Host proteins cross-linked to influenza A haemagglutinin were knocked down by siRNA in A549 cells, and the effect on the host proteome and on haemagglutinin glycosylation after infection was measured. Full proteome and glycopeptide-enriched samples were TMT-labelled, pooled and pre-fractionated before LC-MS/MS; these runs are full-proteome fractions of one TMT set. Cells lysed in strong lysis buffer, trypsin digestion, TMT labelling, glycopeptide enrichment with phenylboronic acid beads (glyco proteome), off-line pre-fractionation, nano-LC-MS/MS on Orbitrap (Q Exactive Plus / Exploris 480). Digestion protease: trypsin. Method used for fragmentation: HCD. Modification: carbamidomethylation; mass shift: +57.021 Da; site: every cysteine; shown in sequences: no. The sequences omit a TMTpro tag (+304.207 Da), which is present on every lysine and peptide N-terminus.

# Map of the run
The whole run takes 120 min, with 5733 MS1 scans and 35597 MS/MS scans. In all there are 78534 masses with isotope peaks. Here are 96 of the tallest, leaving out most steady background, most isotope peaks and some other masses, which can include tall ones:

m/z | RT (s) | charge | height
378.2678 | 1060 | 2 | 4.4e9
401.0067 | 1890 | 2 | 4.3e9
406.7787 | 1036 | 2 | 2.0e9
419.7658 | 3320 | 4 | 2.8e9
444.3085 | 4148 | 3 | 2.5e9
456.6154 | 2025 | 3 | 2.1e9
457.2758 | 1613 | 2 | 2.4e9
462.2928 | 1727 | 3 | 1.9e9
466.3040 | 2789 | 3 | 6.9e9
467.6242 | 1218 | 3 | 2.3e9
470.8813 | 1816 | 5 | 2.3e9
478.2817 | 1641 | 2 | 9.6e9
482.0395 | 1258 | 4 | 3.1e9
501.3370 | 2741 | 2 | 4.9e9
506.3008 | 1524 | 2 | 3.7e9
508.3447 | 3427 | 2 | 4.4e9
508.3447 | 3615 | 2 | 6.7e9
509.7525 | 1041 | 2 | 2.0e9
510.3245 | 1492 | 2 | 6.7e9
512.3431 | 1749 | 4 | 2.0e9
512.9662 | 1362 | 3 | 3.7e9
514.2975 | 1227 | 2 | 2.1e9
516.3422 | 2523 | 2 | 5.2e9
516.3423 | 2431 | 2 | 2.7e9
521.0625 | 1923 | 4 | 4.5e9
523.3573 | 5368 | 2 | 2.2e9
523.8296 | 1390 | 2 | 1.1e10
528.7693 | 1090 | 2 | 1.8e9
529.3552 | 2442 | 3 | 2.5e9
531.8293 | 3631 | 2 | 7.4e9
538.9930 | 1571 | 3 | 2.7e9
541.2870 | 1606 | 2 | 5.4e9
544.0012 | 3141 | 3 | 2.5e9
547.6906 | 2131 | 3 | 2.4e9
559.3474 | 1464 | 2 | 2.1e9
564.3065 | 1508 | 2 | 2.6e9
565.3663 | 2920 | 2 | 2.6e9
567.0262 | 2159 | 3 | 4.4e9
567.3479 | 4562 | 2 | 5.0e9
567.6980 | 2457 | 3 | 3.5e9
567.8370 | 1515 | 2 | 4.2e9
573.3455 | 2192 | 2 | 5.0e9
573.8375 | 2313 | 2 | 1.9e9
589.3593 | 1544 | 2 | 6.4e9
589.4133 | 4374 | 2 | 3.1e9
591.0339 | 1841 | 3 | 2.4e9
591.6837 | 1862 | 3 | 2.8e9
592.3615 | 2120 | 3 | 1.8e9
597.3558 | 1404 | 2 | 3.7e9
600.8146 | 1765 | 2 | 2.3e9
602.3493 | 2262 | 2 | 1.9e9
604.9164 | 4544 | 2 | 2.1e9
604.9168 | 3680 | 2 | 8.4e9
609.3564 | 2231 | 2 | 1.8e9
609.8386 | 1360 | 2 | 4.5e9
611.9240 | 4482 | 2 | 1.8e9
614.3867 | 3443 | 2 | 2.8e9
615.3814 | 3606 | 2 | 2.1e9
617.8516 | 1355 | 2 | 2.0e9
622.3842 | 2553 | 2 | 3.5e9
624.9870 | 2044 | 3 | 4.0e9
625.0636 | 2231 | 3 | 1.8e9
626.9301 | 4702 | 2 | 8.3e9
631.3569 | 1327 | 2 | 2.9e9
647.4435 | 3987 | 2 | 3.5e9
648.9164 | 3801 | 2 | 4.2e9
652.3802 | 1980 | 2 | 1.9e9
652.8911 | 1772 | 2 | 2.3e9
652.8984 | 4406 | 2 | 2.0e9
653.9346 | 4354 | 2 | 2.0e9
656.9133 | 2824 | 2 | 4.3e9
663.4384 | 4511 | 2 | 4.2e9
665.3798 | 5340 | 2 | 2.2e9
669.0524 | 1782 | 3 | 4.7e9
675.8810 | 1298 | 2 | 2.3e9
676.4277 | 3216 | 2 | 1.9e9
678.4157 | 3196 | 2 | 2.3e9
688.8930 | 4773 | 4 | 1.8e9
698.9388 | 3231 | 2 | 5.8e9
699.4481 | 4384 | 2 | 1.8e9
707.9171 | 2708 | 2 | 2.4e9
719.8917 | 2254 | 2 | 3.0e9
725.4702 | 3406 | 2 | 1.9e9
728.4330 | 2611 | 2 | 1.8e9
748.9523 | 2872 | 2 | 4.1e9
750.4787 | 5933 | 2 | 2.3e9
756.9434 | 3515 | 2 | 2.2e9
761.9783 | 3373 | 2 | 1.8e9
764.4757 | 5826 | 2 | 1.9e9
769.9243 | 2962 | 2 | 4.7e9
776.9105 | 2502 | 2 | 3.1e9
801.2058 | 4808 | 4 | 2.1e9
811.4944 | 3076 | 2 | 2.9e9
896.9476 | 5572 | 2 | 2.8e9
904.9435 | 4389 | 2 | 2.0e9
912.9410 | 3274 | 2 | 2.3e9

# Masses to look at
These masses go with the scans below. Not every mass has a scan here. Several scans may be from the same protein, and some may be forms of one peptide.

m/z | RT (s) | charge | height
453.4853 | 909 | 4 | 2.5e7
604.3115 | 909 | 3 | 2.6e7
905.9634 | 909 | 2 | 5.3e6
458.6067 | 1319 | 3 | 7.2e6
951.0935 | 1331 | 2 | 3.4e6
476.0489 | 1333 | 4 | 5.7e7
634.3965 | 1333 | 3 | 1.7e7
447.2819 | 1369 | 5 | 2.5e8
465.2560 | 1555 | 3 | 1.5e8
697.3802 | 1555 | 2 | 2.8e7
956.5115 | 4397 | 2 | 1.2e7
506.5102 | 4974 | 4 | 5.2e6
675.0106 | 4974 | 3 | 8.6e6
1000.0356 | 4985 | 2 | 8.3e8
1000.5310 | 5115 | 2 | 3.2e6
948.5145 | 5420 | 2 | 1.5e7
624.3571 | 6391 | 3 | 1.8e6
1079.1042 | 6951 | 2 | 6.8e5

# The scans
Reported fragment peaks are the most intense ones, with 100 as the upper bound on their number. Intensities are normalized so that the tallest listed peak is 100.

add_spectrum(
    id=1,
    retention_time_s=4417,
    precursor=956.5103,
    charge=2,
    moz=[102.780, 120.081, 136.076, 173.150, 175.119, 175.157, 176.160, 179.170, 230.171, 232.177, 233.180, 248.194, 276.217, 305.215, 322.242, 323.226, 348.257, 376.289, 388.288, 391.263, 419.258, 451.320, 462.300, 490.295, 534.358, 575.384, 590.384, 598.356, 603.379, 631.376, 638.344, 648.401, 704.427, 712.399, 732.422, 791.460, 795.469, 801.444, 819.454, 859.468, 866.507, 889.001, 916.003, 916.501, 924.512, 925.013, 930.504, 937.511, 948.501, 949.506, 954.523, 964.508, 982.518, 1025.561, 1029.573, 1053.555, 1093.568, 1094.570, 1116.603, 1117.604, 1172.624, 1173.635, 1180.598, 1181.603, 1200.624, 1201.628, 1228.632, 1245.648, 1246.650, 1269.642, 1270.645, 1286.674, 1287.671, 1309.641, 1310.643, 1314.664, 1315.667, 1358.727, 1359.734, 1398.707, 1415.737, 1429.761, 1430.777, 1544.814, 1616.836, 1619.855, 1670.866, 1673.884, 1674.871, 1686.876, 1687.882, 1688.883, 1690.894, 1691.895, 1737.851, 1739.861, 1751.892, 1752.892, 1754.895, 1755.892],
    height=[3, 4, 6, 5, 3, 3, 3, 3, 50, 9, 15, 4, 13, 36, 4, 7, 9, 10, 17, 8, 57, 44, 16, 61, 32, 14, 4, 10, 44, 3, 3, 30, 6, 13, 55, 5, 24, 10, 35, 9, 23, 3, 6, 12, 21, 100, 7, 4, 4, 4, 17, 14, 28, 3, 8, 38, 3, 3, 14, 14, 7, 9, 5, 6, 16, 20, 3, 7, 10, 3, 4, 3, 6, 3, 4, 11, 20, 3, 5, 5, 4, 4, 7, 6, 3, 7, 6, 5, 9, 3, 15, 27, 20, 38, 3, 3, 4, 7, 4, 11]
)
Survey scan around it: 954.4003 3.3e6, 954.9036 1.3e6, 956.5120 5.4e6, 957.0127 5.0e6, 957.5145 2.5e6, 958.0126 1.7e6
Ranking:
- NALESYAFNM(+15.99)K, 99%
Peak labels:
120.081,imm(F)
136.076,imm(Y)
305.215,intact tag
391.263,a1
419.258,b1
451.320,y1
462.300,a2
490.295,b2
534.358,y2-CH4SO
575.384,a3
598.356,y2
603.379,b3
648.401,y3-CH4SO
704.427,a4
712.399,y3
732.422,b4
791.460,a5
795.469,y4-CH4SO
801.444,b5-H2O
819.454,b5
859.468,y4
866.507,y5-CH4SO
924.512,prec-CH4SO²⁺
930.504,y5
954.523,a6
964.508,b6-H2O
982.518,b6
1025.561,a7
1029.573,y6-CH4SO
1053.555,b7
1093.568,y6
1094.570,y6 isotope
1116.603,y7-CH4SO
1117.604,y7-CH4SO isotope
1172.624,a8
1173.635,a8 isotope
1180.598,y7
1181.603,y7 isotope
1200.624,b8
1201.628,b8 isotope
1245.648,y8-CH4SO
1286.674,a9
1309.641,y8
1310.643,y8 isotope
1314.664,b9
1358.727,y9-CH4SO
1359.734,y9-CH4SO isotope
1429.761,y10-CH4SO

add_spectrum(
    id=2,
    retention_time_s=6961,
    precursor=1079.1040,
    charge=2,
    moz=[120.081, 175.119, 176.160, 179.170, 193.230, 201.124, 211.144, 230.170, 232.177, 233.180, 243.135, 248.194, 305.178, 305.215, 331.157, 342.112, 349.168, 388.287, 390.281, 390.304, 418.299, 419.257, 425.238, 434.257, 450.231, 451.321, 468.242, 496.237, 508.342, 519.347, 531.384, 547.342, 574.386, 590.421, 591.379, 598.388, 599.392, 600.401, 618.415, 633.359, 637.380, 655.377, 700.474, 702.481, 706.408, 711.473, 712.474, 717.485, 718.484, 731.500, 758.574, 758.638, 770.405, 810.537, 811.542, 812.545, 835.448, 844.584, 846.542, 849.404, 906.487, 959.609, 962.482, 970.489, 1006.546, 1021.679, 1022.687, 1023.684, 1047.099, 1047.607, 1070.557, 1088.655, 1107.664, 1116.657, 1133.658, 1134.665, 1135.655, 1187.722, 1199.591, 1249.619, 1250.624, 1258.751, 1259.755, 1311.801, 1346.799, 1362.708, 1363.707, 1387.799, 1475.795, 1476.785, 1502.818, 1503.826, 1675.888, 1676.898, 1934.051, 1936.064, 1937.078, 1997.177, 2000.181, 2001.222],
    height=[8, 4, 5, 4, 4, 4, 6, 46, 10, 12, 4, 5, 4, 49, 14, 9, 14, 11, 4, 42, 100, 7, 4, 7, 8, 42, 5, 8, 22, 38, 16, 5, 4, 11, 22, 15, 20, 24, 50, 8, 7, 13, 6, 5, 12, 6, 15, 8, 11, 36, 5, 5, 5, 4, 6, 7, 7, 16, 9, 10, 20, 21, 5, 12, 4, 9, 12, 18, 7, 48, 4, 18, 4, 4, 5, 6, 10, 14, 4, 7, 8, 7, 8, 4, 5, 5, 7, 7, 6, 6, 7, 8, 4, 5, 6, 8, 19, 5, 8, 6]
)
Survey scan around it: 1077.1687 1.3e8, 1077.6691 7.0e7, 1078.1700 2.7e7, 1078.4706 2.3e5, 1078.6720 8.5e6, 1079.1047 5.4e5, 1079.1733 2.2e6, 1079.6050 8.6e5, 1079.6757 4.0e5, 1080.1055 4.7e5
Ranking:
- ITVLLDEVAEDM(+15.99)GK, 99%
Peak labels:
305.215,intact tag
390.304,a1
418.299,b1
451.321,y1
508.342,y2
519.347,b2
590.421,a3
591.379,y3-CH4SO
600.401,b3-H2O
618.415,b3
655.377,y3
706.408,y4-CH4SO
731.500,b4
770.405,y4
835.448,y5-CH4SO
844.584,b5
906.487,y6-CH4SO
959.609,b6
970.489,y6
1047.099,prec-CH4SO²⁺
1088.655,b7
1187.722,b8
1249.619,y9-CH4SO
1250.624,y9-CH4SO isotope
1258.751,b9
1259.755,b9 isotope
1362.708,y10-CH4SO
1363.707,y10-CH4SO isotope
1387.799,b10
1475.795,y11-CH4SO
1502.818,b11
1503.826,b11 isotope

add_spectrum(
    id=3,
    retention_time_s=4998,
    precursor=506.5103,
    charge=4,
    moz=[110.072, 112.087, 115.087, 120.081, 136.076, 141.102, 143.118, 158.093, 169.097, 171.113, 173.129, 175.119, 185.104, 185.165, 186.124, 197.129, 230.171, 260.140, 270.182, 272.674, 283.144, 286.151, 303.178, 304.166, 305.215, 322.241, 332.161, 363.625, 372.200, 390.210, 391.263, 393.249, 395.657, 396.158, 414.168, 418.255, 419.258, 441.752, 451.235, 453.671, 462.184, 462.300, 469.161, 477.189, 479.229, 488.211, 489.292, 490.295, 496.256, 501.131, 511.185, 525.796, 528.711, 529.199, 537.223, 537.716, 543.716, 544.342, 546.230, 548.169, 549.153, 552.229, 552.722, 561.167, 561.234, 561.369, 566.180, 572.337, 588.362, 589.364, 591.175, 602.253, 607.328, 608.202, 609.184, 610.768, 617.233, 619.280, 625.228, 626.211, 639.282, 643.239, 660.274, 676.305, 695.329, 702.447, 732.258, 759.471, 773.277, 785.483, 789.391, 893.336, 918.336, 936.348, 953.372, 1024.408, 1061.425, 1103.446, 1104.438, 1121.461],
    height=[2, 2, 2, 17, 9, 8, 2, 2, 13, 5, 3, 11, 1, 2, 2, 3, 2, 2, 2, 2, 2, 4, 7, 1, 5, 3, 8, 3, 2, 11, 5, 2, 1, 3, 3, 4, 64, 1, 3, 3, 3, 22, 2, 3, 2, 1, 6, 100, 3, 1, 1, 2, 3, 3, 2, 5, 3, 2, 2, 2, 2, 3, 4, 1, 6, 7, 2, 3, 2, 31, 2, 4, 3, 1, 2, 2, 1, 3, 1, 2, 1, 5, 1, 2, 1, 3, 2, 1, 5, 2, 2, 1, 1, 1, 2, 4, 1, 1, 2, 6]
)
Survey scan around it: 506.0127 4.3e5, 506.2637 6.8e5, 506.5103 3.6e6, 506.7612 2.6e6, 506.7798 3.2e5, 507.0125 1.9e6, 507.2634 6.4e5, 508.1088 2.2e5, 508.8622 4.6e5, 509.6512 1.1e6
Ranking:
- NAVITVPAYFNDSQR with an aluminium ion in place of three protons (+23.958 Da) (unlocalised), 90%
Peak labels:
112.087,imm(R-NH3)
120.081,imm(F)
136.076,imm(Y)
141.102,internal-PA-CO
143.118,internal-AV-CO
158.093,y1-NH3
169.097,internal-PA
171.113,internal-AV
175.119,y1
197.129,internal-VP
286.151,y2-NH3
303.178,y2
305.215,intact tag
332.161,internal-PAY
372.200,y3-H2O
390.210,y3
391.263,a1
395.657,y6²⁺
419.258,b1
462.300,a2
477.189,y7²⁺
479.229,internal-PAYF
490.295,b2
511.185,y4-H2O
529.199,y4
552.229,y9-H2O²⁺
552.722,y9-NH3²⁺
561.234,y9²⁺
561.369,a3
572.337,b3-NH3
589.364,b3
602.253,y10-NH3²⁺
610.768,y10²⁺
625.228,y5-H2O
626.211,y5-NH3
643.239,y5
702.447,b4
732.258,internal-PAYFND(+23.96)
773.277,y6-NH3
785.483,b5-H2O
936.348,y7-NH3
953.372,y7
1024.408,y8
1103.446,y9-H2O
1104.438,y9-NH3
1121.461,y9

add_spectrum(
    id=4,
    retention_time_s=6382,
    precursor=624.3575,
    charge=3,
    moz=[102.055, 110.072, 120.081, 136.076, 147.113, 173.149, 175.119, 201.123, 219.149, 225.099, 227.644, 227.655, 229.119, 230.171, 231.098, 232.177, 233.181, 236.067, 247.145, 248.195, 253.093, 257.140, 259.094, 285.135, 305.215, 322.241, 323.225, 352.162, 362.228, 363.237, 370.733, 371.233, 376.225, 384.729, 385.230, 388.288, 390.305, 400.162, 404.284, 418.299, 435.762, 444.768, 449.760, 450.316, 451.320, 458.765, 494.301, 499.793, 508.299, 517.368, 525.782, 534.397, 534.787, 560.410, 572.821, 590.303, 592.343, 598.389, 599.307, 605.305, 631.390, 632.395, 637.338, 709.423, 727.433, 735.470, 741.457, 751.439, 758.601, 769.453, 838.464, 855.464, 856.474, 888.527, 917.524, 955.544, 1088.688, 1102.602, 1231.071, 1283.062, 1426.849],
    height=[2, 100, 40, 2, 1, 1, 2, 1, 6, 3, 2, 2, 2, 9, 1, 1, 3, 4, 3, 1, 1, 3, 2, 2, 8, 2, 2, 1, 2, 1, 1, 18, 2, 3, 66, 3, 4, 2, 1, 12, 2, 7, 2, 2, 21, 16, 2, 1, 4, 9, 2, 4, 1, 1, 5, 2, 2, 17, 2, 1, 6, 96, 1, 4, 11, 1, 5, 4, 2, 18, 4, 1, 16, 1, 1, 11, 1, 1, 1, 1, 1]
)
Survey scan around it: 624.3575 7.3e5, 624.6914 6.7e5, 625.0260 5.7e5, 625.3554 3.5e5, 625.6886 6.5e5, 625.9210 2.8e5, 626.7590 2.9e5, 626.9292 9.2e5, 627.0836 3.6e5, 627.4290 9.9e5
Ranking:
- LVN(+0.98)HFVEEFK, 99%
Peak labels:
102.055,imm(E)
110.072,imm(H)
120.081,imm(F)
201.123,internal-VE-CO
219.149,internal-FV-CO
225.099,internal-N(+0.98)H-CO
229.119,internal-VE
231.098,internal-EE-CO
247.145,internal-FV
253.093,internal-N(+0.98)H
257.140,internal-HF-CO
259.094,internal-EE
285.135,internal-HF
305.215,intact tag
352.162,internal-VN(+0.98)H
376.225,b4-H2O²⁺
385.230,b4²⁺
390.305,a1
400.162,internal-N(+0.98)HF
418.299,b1
449.760,b5-H2O²⁺
451.320,y1
458.765,b5²⁺
508.299,b6²⁺
517.368,b2
572.821,b7²⁺
598.389,y2
632.395,b3
637.338,b8²⁺
709.423,y3-H2O
727.433,y3
741.457,a4
751.439,b4-H2O
769.453,b4
838.464,y4-H2O
856.474,y4
955.544,y5
1102.602,y6

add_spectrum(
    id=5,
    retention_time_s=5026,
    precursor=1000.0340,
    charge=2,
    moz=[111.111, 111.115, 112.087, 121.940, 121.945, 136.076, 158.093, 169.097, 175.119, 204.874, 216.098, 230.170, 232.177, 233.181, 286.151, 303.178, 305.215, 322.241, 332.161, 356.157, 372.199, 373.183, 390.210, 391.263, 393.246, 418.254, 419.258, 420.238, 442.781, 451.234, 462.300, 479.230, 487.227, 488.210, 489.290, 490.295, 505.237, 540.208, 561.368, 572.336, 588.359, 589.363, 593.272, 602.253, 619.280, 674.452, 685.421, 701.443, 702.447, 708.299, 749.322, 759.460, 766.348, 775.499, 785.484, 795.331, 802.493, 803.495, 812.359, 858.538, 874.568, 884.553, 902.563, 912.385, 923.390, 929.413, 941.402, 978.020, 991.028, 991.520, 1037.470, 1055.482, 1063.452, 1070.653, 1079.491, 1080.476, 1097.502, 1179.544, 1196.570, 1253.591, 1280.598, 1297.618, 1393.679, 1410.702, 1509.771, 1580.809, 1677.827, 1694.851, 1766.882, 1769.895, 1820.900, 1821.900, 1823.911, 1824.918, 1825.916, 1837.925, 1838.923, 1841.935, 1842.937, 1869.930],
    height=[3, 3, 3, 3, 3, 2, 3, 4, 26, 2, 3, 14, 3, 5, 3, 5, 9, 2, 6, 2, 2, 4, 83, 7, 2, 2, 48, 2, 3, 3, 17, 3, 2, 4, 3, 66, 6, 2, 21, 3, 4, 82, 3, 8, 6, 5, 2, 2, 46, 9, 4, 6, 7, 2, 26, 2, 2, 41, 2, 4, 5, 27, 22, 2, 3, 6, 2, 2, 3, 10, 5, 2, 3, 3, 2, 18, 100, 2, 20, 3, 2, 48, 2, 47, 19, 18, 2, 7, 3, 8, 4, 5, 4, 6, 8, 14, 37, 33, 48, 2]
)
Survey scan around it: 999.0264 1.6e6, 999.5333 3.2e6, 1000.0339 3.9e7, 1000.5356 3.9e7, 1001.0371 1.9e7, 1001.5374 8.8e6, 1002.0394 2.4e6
Relative to scan 3, the neutral mass is about 23.96 Da lighter. Shared peaks include scan 3's b1, b2, b3, b4, y1, y2 and y3. Moved by the same mass: scan 3's y4 to 505.237, y5 to 619.280, y7 to 929.413, y9 to 1097.502.
Ranking:
- NAVITVPAYFNDSQR, 99%
Peak labels:
112.087,imm(R-NH3)
136.076,imm(Y)
158.093,y1-NH3
169.097,internal-PA
175.119,y1
216.098,internal-SQ
286.151,y2-NH3
303.178,y2
305.215,intact tag
332.161,internal-PAY
372.199,y3-H2O
373.183,y3-NH3
390.210,y3
391.263,a1
419.258,b1
462.300,a2
479.230,internal-PAYF
487.227,y4-H2O
488.210,y4-NH3
490.295,b2
505.237,y4
540.208,internal-YFND
561.368,a3
572.336,b3-NH3
589.363,b3
593.272,internal-PAYFN
602.253,y5-NH3
619.280,y5
674.452,a4
685.421,b4-NH3
702.447,b4
708.299,internal-PAYFND
749.322,y6-NH3
766.348,y6
775.499,a5
785.484,b5-H2O
803.495,b5
874.568,a6
884.553,b6-H2O
902.563,b6
912.385,y7-NH3
929.413,y7
991.028,prec-H2O²⁺
991.520,prec-NH3²⁺
1070.653,b8
1079.491,y9-H2O
1080.476,y9-NH3
1097.502,y9
1179.544,y10-NH3
1196.570,y10
1280.598,y11-NH3
1297.618,y11
1393.679,y12-NH3
1410.702,y12
1509.771,y13
1580.809,y14

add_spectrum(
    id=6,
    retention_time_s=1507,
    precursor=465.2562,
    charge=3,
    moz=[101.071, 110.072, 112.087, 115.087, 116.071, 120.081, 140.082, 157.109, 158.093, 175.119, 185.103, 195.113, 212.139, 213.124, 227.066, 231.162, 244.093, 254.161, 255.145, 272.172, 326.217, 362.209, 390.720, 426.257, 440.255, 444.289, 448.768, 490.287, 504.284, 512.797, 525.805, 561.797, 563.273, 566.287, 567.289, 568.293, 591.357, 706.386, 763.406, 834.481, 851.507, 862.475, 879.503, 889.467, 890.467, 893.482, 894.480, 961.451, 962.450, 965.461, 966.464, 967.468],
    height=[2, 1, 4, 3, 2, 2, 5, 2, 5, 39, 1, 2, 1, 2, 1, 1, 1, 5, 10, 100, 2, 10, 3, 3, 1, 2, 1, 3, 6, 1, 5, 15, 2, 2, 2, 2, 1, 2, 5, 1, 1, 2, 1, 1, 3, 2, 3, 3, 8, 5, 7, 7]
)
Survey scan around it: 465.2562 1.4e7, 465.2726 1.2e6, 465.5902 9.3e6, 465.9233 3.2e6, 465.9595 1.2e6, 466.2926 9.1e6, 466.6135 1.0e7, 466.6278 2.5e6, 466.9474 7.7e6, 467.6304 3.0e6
Ranking:
- RFDGVQDPR, 99%
Peak labels:
101.071,imm(Q)
112.087,imm(R-NH3)
120.081,imm(F)
157.109,y1-H2O
158.093,y1-NH3
175.119,y1
231.162,b1²⁺
244.093,internal-QD
254.161,y2-H2O
255.145,y2-NH3
272.172,y2
362.209,b3²⁺
390.720,b4²⁺
440.255,b5²⁺
504.284,b6²⁺
561.797,b7²⁺
591.357,b2-NH3
706.386,b3-NH3
763.406,b4-NH3
851.507,a5
862.475,b5-NH3
879.503,b5

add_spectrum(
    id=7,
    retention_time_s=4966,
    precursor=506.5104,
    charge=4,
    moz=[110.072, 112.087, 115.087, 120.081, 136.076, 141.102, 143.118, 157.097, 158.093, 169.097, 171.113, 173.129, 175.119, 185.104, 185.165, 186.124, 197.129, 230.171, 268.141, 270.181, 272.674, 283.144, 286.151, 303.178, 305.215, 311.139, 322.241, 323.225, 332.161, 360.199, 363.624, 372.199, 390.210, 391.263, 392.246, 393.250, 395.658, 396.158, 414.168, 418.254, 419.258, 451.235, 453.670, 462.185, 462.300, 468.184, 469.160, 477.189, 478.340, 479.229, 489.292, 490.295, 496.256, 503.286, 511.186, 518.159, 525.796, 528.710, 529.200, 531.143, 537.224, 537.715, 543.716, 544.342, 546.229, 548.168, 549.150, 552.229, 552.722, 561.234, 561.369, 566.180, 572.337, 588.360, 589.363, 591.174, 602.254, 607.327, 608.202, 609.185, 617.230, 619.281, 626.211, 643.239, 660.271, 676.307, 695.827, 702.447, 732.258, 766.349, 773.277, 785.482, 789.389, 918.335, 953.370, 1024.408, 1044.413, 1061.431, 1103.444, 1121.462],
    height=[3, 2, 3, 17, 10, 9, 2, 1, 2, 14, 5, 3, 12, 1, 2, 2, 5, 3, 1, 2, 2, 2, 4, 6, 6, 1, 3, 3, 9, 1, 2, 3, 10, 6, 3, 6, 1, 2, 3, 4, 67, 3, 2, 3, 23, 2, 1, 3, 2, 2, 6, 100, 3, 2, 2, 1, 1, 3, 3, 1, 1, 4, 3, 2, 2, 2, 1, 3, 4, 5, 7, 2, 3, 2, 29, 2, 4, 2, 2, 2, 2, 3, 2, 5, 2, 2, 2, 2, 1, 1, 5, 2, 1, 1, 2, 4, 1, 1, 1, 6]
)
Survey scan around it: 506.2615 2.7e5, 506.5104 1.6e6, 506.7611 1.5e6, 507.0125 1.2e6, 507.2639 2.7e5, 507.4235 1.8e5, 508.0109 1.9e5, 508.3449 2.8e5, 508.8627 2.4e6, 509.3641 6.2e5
Same precursor as scan 3. Recurring here: scan 3's y4, y5, y6²⁺, y7, y7²⁺, y8, y9 and y9²⁺.
Ranking:
- NAVITVPAYFNDSQR plus an aluminium ion in place of three protons (+23.958 Da), site not determined, 90%
Peak labels:
112.087,imm(R-NH3)
120.081,imm(F)
136.076,imm(Y)
141.102,internal-PA-CO
143.118,internal-AV-CO
158.093,y1-NH3
169.097,internal-PA
171.113,internal-AV
175.119,y1
197.129,internal-VP
283.144,internal-YF-CO
286.151,y2-NH3
303.178,y2
305.215,intact tag
311.139,internal-YF
332.161,internal-PAY
372.199,y3-H2O
390.210,y3
391.263,a1
395.658,y6²⁺
419.258,b1
462.300,a2
468.184,y7-H2O²⁺
477.189,y7²⁺
479.229,internal-PAYF
490.295,b2
511.186,y4-H2O
529.200,y4
552.229,y9-H2O²⁺
552.722,y9-NH3²⁺
561.234,y9²⁺
561.369,a3
572.337,b3-NH3
589.363,b3
602.254,y10-NH3²⁺
626.211,y5-NH3
643.239,y5
702.447,b4
732.258,internal-PAYFND(+23.96)
773.277,y6-NH3
785.482,b5-H2O
953.370,y7
1024.408,y8
1103.444,y9-H2O
1121.462,y9

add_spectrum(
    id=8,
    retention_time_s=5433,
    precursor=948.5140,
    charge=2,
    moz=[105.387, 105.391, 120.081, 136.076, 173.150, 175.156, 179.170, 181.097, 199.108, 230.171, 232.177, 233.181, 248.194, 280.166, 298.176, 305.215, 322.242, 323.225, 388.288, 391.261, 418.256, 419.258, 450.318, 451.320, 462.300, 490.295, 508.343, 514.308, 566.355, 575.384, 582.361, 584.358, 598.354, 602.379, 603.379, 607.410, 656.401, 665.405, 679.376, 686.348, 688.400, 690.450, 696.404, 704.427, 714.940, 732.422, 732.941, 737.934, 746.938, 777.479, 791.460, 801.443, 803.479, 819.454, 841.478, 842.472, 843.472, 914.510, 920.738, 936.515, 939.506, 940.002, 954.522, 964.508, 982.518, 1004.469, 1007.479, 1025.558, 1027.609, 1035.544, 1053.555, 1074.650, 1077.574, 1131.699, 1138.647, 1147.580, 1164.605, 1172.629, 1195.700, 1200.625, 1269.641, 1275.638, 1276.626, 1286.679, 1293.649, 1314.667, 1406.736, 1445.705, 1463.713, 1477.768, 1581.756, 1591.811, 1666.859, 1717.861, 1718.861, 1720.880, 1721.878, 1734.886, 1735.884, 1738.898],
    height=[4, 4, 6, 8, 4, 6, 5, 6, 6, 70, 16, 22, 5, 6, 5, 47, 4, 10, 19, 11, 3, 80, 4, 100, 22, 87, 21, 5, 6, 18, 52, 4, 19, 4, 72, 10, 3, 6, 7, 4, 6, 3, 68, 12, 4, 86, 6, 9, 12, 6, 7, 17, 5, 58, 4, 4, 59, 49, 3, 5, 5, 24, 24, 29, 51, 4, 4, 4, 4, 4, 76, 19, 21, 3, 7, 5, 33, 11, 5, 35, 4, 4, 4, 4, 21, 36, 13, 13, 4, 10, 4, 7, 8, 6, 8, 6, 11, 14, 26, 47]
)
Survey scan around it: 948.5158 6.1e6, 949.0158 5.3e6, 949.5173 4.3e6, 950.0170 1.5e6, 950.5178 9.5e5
Against scan 1, the neutral mass is about 15.99 Da lighter. The peaks in common include scan 1's b3, b4, b5, b6, b7, b8, b9 and y1. Moved by the same mass: scan 1's y2 to 582.361, y3 to 696.404, y4 to 843.472, y5 to 914.510, y6 to 1077.574.
Ranking:
- NALESYAFNMK, 99%
Peak labels:
120.081,imm(F)
136.076,imm(Y)
305.215,intact tag
391.261,a1
419.258,b1
451.320,y1
462.300,a2
490.295,b2
575.384,a3
582.361,y2
603.379,b3
679.376,y3-NH3
696.404,y3
704.427,a4
732.422,b4
791.460,a5
801.443,b5-H2O
819.454,b5
843.472,y4
914.510,y5
939.506,prec-H2O²⁺
940.002,prec-NH3²⁺
954.522,a6
964.508,b6-H2O
982.518,b6
1025.558,a7
1035.544,b7-H2O
1053.555,b7
1077.574,y6
1147.580,y7-NH3
1164.605,y7
1172.629,a8
1200.625,b8
1275.638,y8-H2O
1276.626,y8-NH3
1286.679,a9
1293.649,y8
1314.667,b9
1406.736,y9
1445.705,b10
1477.768,y10

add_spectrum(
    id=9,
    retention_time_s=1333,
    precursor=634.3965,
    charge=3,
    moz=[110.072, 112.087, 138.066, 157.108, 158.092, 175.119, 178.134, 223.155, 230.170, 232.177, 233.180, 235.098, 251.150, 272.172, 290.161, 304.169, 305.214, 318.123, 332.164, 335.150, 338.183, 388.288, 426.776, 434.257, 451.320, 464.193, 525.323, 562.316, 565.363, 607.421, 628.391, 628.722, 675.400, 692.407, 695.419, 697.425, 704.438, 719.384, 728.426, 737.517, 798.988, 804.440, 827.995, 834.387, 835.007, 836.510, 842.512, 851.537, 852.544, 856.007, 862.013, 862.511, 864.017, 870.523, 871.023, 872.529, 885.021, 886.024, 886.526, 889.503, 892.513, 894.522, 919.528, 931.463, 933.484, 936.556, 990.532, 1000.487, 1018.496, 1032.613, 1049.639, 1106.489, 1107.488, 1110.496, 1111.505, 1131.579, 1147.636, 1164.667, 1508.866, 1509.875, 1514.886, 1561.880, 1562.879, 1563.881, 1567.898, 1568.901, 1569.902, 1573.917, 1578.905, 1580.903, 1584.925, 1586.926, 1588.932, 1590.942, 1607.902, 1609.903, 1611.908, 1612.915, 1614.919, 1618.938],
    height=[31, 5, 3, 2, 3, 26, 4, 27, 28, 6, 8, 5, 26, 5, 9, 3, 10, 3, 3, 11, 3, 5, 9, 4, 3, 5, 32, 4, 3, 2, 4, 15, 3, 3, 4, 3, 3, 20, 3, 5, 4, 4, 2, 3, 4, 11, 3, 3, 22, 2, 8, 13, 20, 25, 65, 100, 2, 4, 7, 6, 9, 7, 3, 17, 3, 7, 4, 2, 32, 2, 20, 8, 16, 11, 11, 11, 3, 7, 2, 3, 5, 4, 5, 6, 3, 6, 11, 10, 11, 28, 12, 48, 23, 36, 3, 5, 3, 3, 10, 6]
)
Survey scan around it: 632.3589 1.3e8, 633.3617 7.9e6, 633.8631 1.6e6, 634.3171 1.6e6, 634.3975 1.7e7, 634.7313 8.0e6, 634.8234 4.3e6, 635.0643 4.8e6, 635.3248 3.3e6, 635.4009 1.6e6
Ranking:
- KDISQNKR, 95%
Peak labels:
112.087,imm(R-NH3)
157.108,y1-H2O
158.092,y1-NH3
175.119,y1
305.214,intact tag
426.776,b2²⁺
525.323,y6²⁺
607.421,y2
628.391,prec-H2O³⁺
628.722,prec-NH3³⁺
704.438,y3-NH3
737.517,b1
852.544,b2
919.528,y5-NH3
936.556,y5
1032.613,y6-NH3
1049.639,y6
1147.636,y7-NH3
1164.667,y7
Probable co-eluting peptide: EQLEECR, 2+, precursor 634.32. Ions: y2 335.150, y3 464.193, b2 562.316, b3 675.400, b4 804.440, b5 933.484

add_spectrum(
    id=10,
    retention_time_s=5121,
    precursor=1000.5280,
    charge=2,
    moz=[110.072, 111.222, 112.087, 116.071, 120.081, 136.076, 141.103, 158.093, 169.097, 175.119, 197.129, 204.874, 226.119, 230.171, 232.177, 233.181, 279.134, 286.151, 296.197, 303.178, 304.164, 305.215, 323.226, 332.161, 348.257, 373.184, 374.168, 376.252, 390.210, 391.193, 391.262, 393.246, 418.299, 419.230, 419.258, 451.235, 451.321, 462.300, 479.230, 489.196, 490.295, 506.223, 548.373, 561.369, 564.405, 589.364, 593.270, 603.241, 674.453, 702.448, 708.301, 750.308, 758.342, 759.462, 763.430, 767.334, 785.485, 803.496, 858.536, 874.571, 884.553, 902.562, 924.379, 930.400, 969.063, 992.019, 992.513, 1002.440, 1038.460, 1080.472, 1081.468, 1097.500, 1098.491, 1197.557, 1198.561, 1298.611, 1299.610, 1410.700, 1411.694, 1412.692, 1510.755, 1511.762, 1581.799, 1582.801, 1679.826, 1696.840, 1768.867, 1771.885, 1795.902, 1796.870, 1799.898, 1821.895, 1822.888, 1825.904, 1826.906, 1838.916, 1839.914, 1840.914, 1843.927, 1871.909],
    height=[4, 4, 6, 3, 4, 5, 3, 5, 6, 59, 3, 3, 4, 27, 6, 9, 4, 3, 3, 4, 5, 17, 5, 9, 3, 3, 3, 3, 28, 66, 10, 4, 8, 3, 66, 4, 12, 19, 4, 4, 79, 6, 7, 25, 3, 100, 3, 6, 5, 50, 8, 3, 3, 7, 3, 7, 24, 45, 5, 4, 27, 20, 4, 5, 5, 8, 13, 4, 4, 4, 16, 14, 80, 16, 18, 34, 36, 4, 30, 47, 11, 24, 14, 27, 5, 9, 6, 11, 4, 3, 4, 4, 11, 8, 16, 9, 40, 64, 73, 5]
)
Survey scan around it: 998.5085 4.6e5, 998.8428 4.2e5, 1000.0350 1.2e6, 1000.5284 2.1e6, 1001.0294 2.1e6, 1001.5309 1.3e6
Relative to scan 5, this peptide measures about 0.99 Da heavier. Recurring here: that scan's b1, b2, b3, b4, b5, b6 and y1. Moved by the same mass: that scan's y2 to 304.164, y3 to 391.193, y4 to 506.223, y6 to 767.334, y7 to 930.400.
Ranking:
- NAVITVPAYFNDSQ(+0.98)R, 95%
Peak labels:
112.087,imm(R-NH3)
120.081,imm(F)
136.076,imm(Y)
141.103,internal-PA-CO
158.093,y1-NH3
169.097,internal-PA
175.119,y1
197.129,internal-VP
286.151,y2-H2O
304.164,y2
305.215,intact tag
332.161,internal-PAY
373.184,y3-H2O
374.168,y3-NH3
391.193,y3
391.262,a1
419.258,b1
462.300,a2
479.230,internal-PAYF
489.196,y4-NH3
490.295,b2
506.223,y4
561.369,a3
589.364,b3
593.270,internal-PAYFN
603.241,y5-NH3
674.453,a4
702.448,b4
708.301,internal-PAYFND
750.308,y6-NH3
767.334,y6
785.485,b5-H2O
803.496,b5
874.571,a6
884.553,b6-H2O
902.562,b6
930.400,y7
992.019,prec-NH3²⁺
992.513,prec-NH3²⁺ isotope
1080.472,y9-H2O
1081.468,y9-NH3
1098.491,y9
1197.557,y10
1198.561,y10 isotope
1298.611,y11
1299.610,y11 isotope
1411.694,y12
1412.692,y12 isotope
1510.755,y13
1581.799,y14
1582.801,y14 isotope

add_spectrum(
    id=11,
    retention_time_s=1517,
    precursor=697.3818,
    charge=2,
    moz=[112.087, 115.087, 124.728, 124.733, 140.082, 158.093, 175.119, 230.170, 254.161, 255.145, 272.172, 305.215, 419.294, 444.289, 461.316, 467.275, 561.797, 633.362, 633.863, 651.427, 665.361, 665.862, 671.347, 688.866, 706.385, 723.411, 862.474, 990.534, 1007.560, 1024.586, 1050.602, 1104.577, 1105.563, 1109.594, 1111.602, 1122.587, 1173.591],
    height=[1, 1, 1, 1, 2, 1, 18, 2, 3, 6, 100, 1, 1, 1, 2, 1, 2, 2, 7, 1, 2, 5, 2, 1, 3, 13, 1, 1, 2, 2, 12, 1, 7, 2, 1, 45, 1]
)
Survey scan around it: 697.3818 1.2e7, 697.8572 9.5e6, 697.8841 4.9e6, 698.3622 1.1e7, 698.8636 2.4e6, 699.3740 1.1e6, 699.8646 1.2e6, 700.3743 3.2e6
Same neutral mass as scan 6, at another charge and at about the same time. Recurring here: that scan's b7²⁺, y1 and y2.
Ranking:
- RFDGVQDPR, 99%
Peak labels:
112.087,imm(R-NH3)
158.093,y1-NH3
175.119,y1
254.161,y2-H2O
255.145,y2-NH3
272.172,y2
305.215,intact tag
461.316,b1
561.797,b7²⁺
671.347,y6
688.866,prec-NH3²⁺
706.385,b3-NH3
723.411,b3
862.474,b5-NH3
990.534,b6-NH3
1007.560,b6
1104.577,b7-H2O
1105.563,b7-NH3
1122.587,b7

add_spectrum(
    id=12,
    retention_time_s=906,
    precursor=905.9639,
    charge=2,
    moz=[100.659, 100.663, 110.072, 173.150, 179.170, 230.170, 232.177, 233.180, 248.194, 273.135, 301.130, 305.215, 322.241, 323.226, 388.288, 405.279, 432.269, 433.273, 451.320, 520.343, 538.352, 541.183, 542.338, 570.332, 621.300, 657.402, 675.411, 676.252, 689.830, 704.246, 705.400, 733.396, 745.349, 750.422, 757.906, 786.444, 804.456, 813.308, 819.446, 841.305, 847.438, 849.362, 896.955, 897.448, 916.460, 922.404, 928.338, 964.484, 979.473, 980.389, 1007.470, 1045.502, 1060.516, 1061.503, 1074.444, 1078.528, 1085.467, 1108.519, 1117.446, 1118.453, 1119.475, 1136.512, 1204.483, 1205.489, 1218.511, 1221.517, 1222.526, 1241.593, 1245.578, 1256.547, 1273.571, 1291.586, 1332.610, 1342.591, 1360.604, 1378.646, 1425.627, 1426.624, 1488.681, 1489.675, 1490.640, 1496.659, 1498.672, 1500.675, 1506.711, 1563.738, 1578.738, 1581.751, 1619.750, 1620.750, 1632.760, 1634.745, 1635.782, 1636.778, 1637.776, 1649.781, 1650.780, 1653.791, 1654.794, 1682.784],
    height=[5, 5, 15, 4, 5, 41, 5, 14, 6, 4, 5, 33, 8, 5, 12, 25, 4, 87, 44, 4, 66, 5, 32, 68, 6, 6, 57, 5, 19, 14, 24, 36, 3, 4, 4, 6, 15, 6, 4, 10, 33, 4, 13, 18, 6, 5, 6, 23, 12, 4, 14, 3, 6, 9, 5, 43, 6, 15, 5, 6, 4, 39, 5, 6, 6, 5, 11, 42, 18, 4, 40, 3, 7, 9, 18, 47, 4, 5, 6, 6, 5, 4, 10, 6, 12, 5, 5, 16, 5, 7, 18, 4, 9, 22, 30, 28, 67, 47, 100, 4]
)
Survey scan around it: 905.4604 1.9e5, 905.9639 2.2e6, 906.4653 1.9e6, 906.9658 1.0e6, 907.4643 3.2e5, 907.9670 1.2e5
Ranking:
- QHYNCEHSK, 99%
Peak labels:
110.072,imm(H)
273.135,internal-HY-CO
301.130,internal-HY
305.215,intact tag
405.279,a1
433.273,b1
451.320,y1
520.343,y2-H2O
538.352,y2
541.183,internal-NCEH
542.338,a2
570.332,b2
621.300,y7²⁺
657.402,y3-H2O
675.411,y3
689.830,y8²⁺
705.400,a3
733.396,b3
786.444,y4-H2O
804.456,y4
819.446,a4
847.438,b4
896.955,prec-H2O²⁺
897.448,prec-NH3²⁺
964.484,y5
979.473,a5
1007.470,b5
1060.516,y6-H2O
1061.503,y6-NH3
1078.528,y6
1108.519,a6
1119.475,b6-NH3
1136.512,b6
1241.593,y7
1245.578,a7
1256.547,b7-NH3
1273.571,b7
1332.610,a8
1342.591,b8-H2O
1360.604,b8
1378.646,y8

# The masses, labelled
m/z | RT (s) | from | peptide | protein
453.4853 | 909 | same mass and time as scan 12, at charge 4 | QHYNCEHSK | SERPINH1
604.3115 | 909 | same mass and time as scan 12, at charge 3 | QHYNCEHSK | SERPINH1
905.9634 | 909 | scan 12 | QHYNCEHSK | SERPINH1
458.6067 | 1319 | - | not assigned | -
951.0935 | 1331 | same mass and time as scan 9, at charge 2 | KDISQNKR | HSPA1A (or a close relative)
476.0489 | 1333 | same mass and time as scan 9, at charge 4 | KDISQNKR | HSPA1A (or a close relative)
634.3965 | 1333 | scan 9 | KDISQNKR | HSPA1A (or a close relative)
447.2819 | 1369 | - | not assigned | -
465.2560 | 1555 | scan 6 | RFDGVQDPR | PGRMC1
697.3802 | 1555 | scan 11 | RFDGVQDPR | PGRMC1
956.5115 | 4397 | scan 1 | NALESYAFNM(+15.99)K | HSPA1A (or a close relative)
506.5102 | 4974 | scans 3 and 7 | NAVITVPAYFNDSQR, carrying an aluminium ion in place of three protons (+23.958 Da) at an undetermined site | HSPA1A (or a close relative)
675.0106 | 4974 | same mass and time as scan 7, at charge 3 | NAVITVPAYFNDSQR with an aluminium ion in place of three protons (+23.958 Da) (unlocalised) | HSPA1A (or a close relative)
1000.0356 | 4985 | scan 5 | NAVITVPAYFNDSQR | HSPA1A (or a close relative)
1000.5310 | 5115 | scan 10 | NAVITVPAYFNDSQ(+0.98)R | HSPA1A (or a close relative)
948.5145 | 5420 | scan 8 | NALESYAFNMK | HSPA1A (or a close relative)
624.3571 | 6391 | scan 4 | LVN(+0.98)HFVEEFK | HSPA1A
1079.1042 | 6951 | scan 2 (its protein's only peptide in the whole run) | ITVLLDEVAEDM(+15.99)GK | MALT1 (rests on one peptide)

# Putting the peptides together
- Scans 1, 3, 4, 5, 7, 8, 9 and 10: 4 peptides of Heat shock 70 kDa protein 1A (HSPA1A, P0DMV8). These scans cover residues 141-155, 237-246, 251-258 and 540-550 of its 641 residues. 3 of the peptides could also come from a close relative.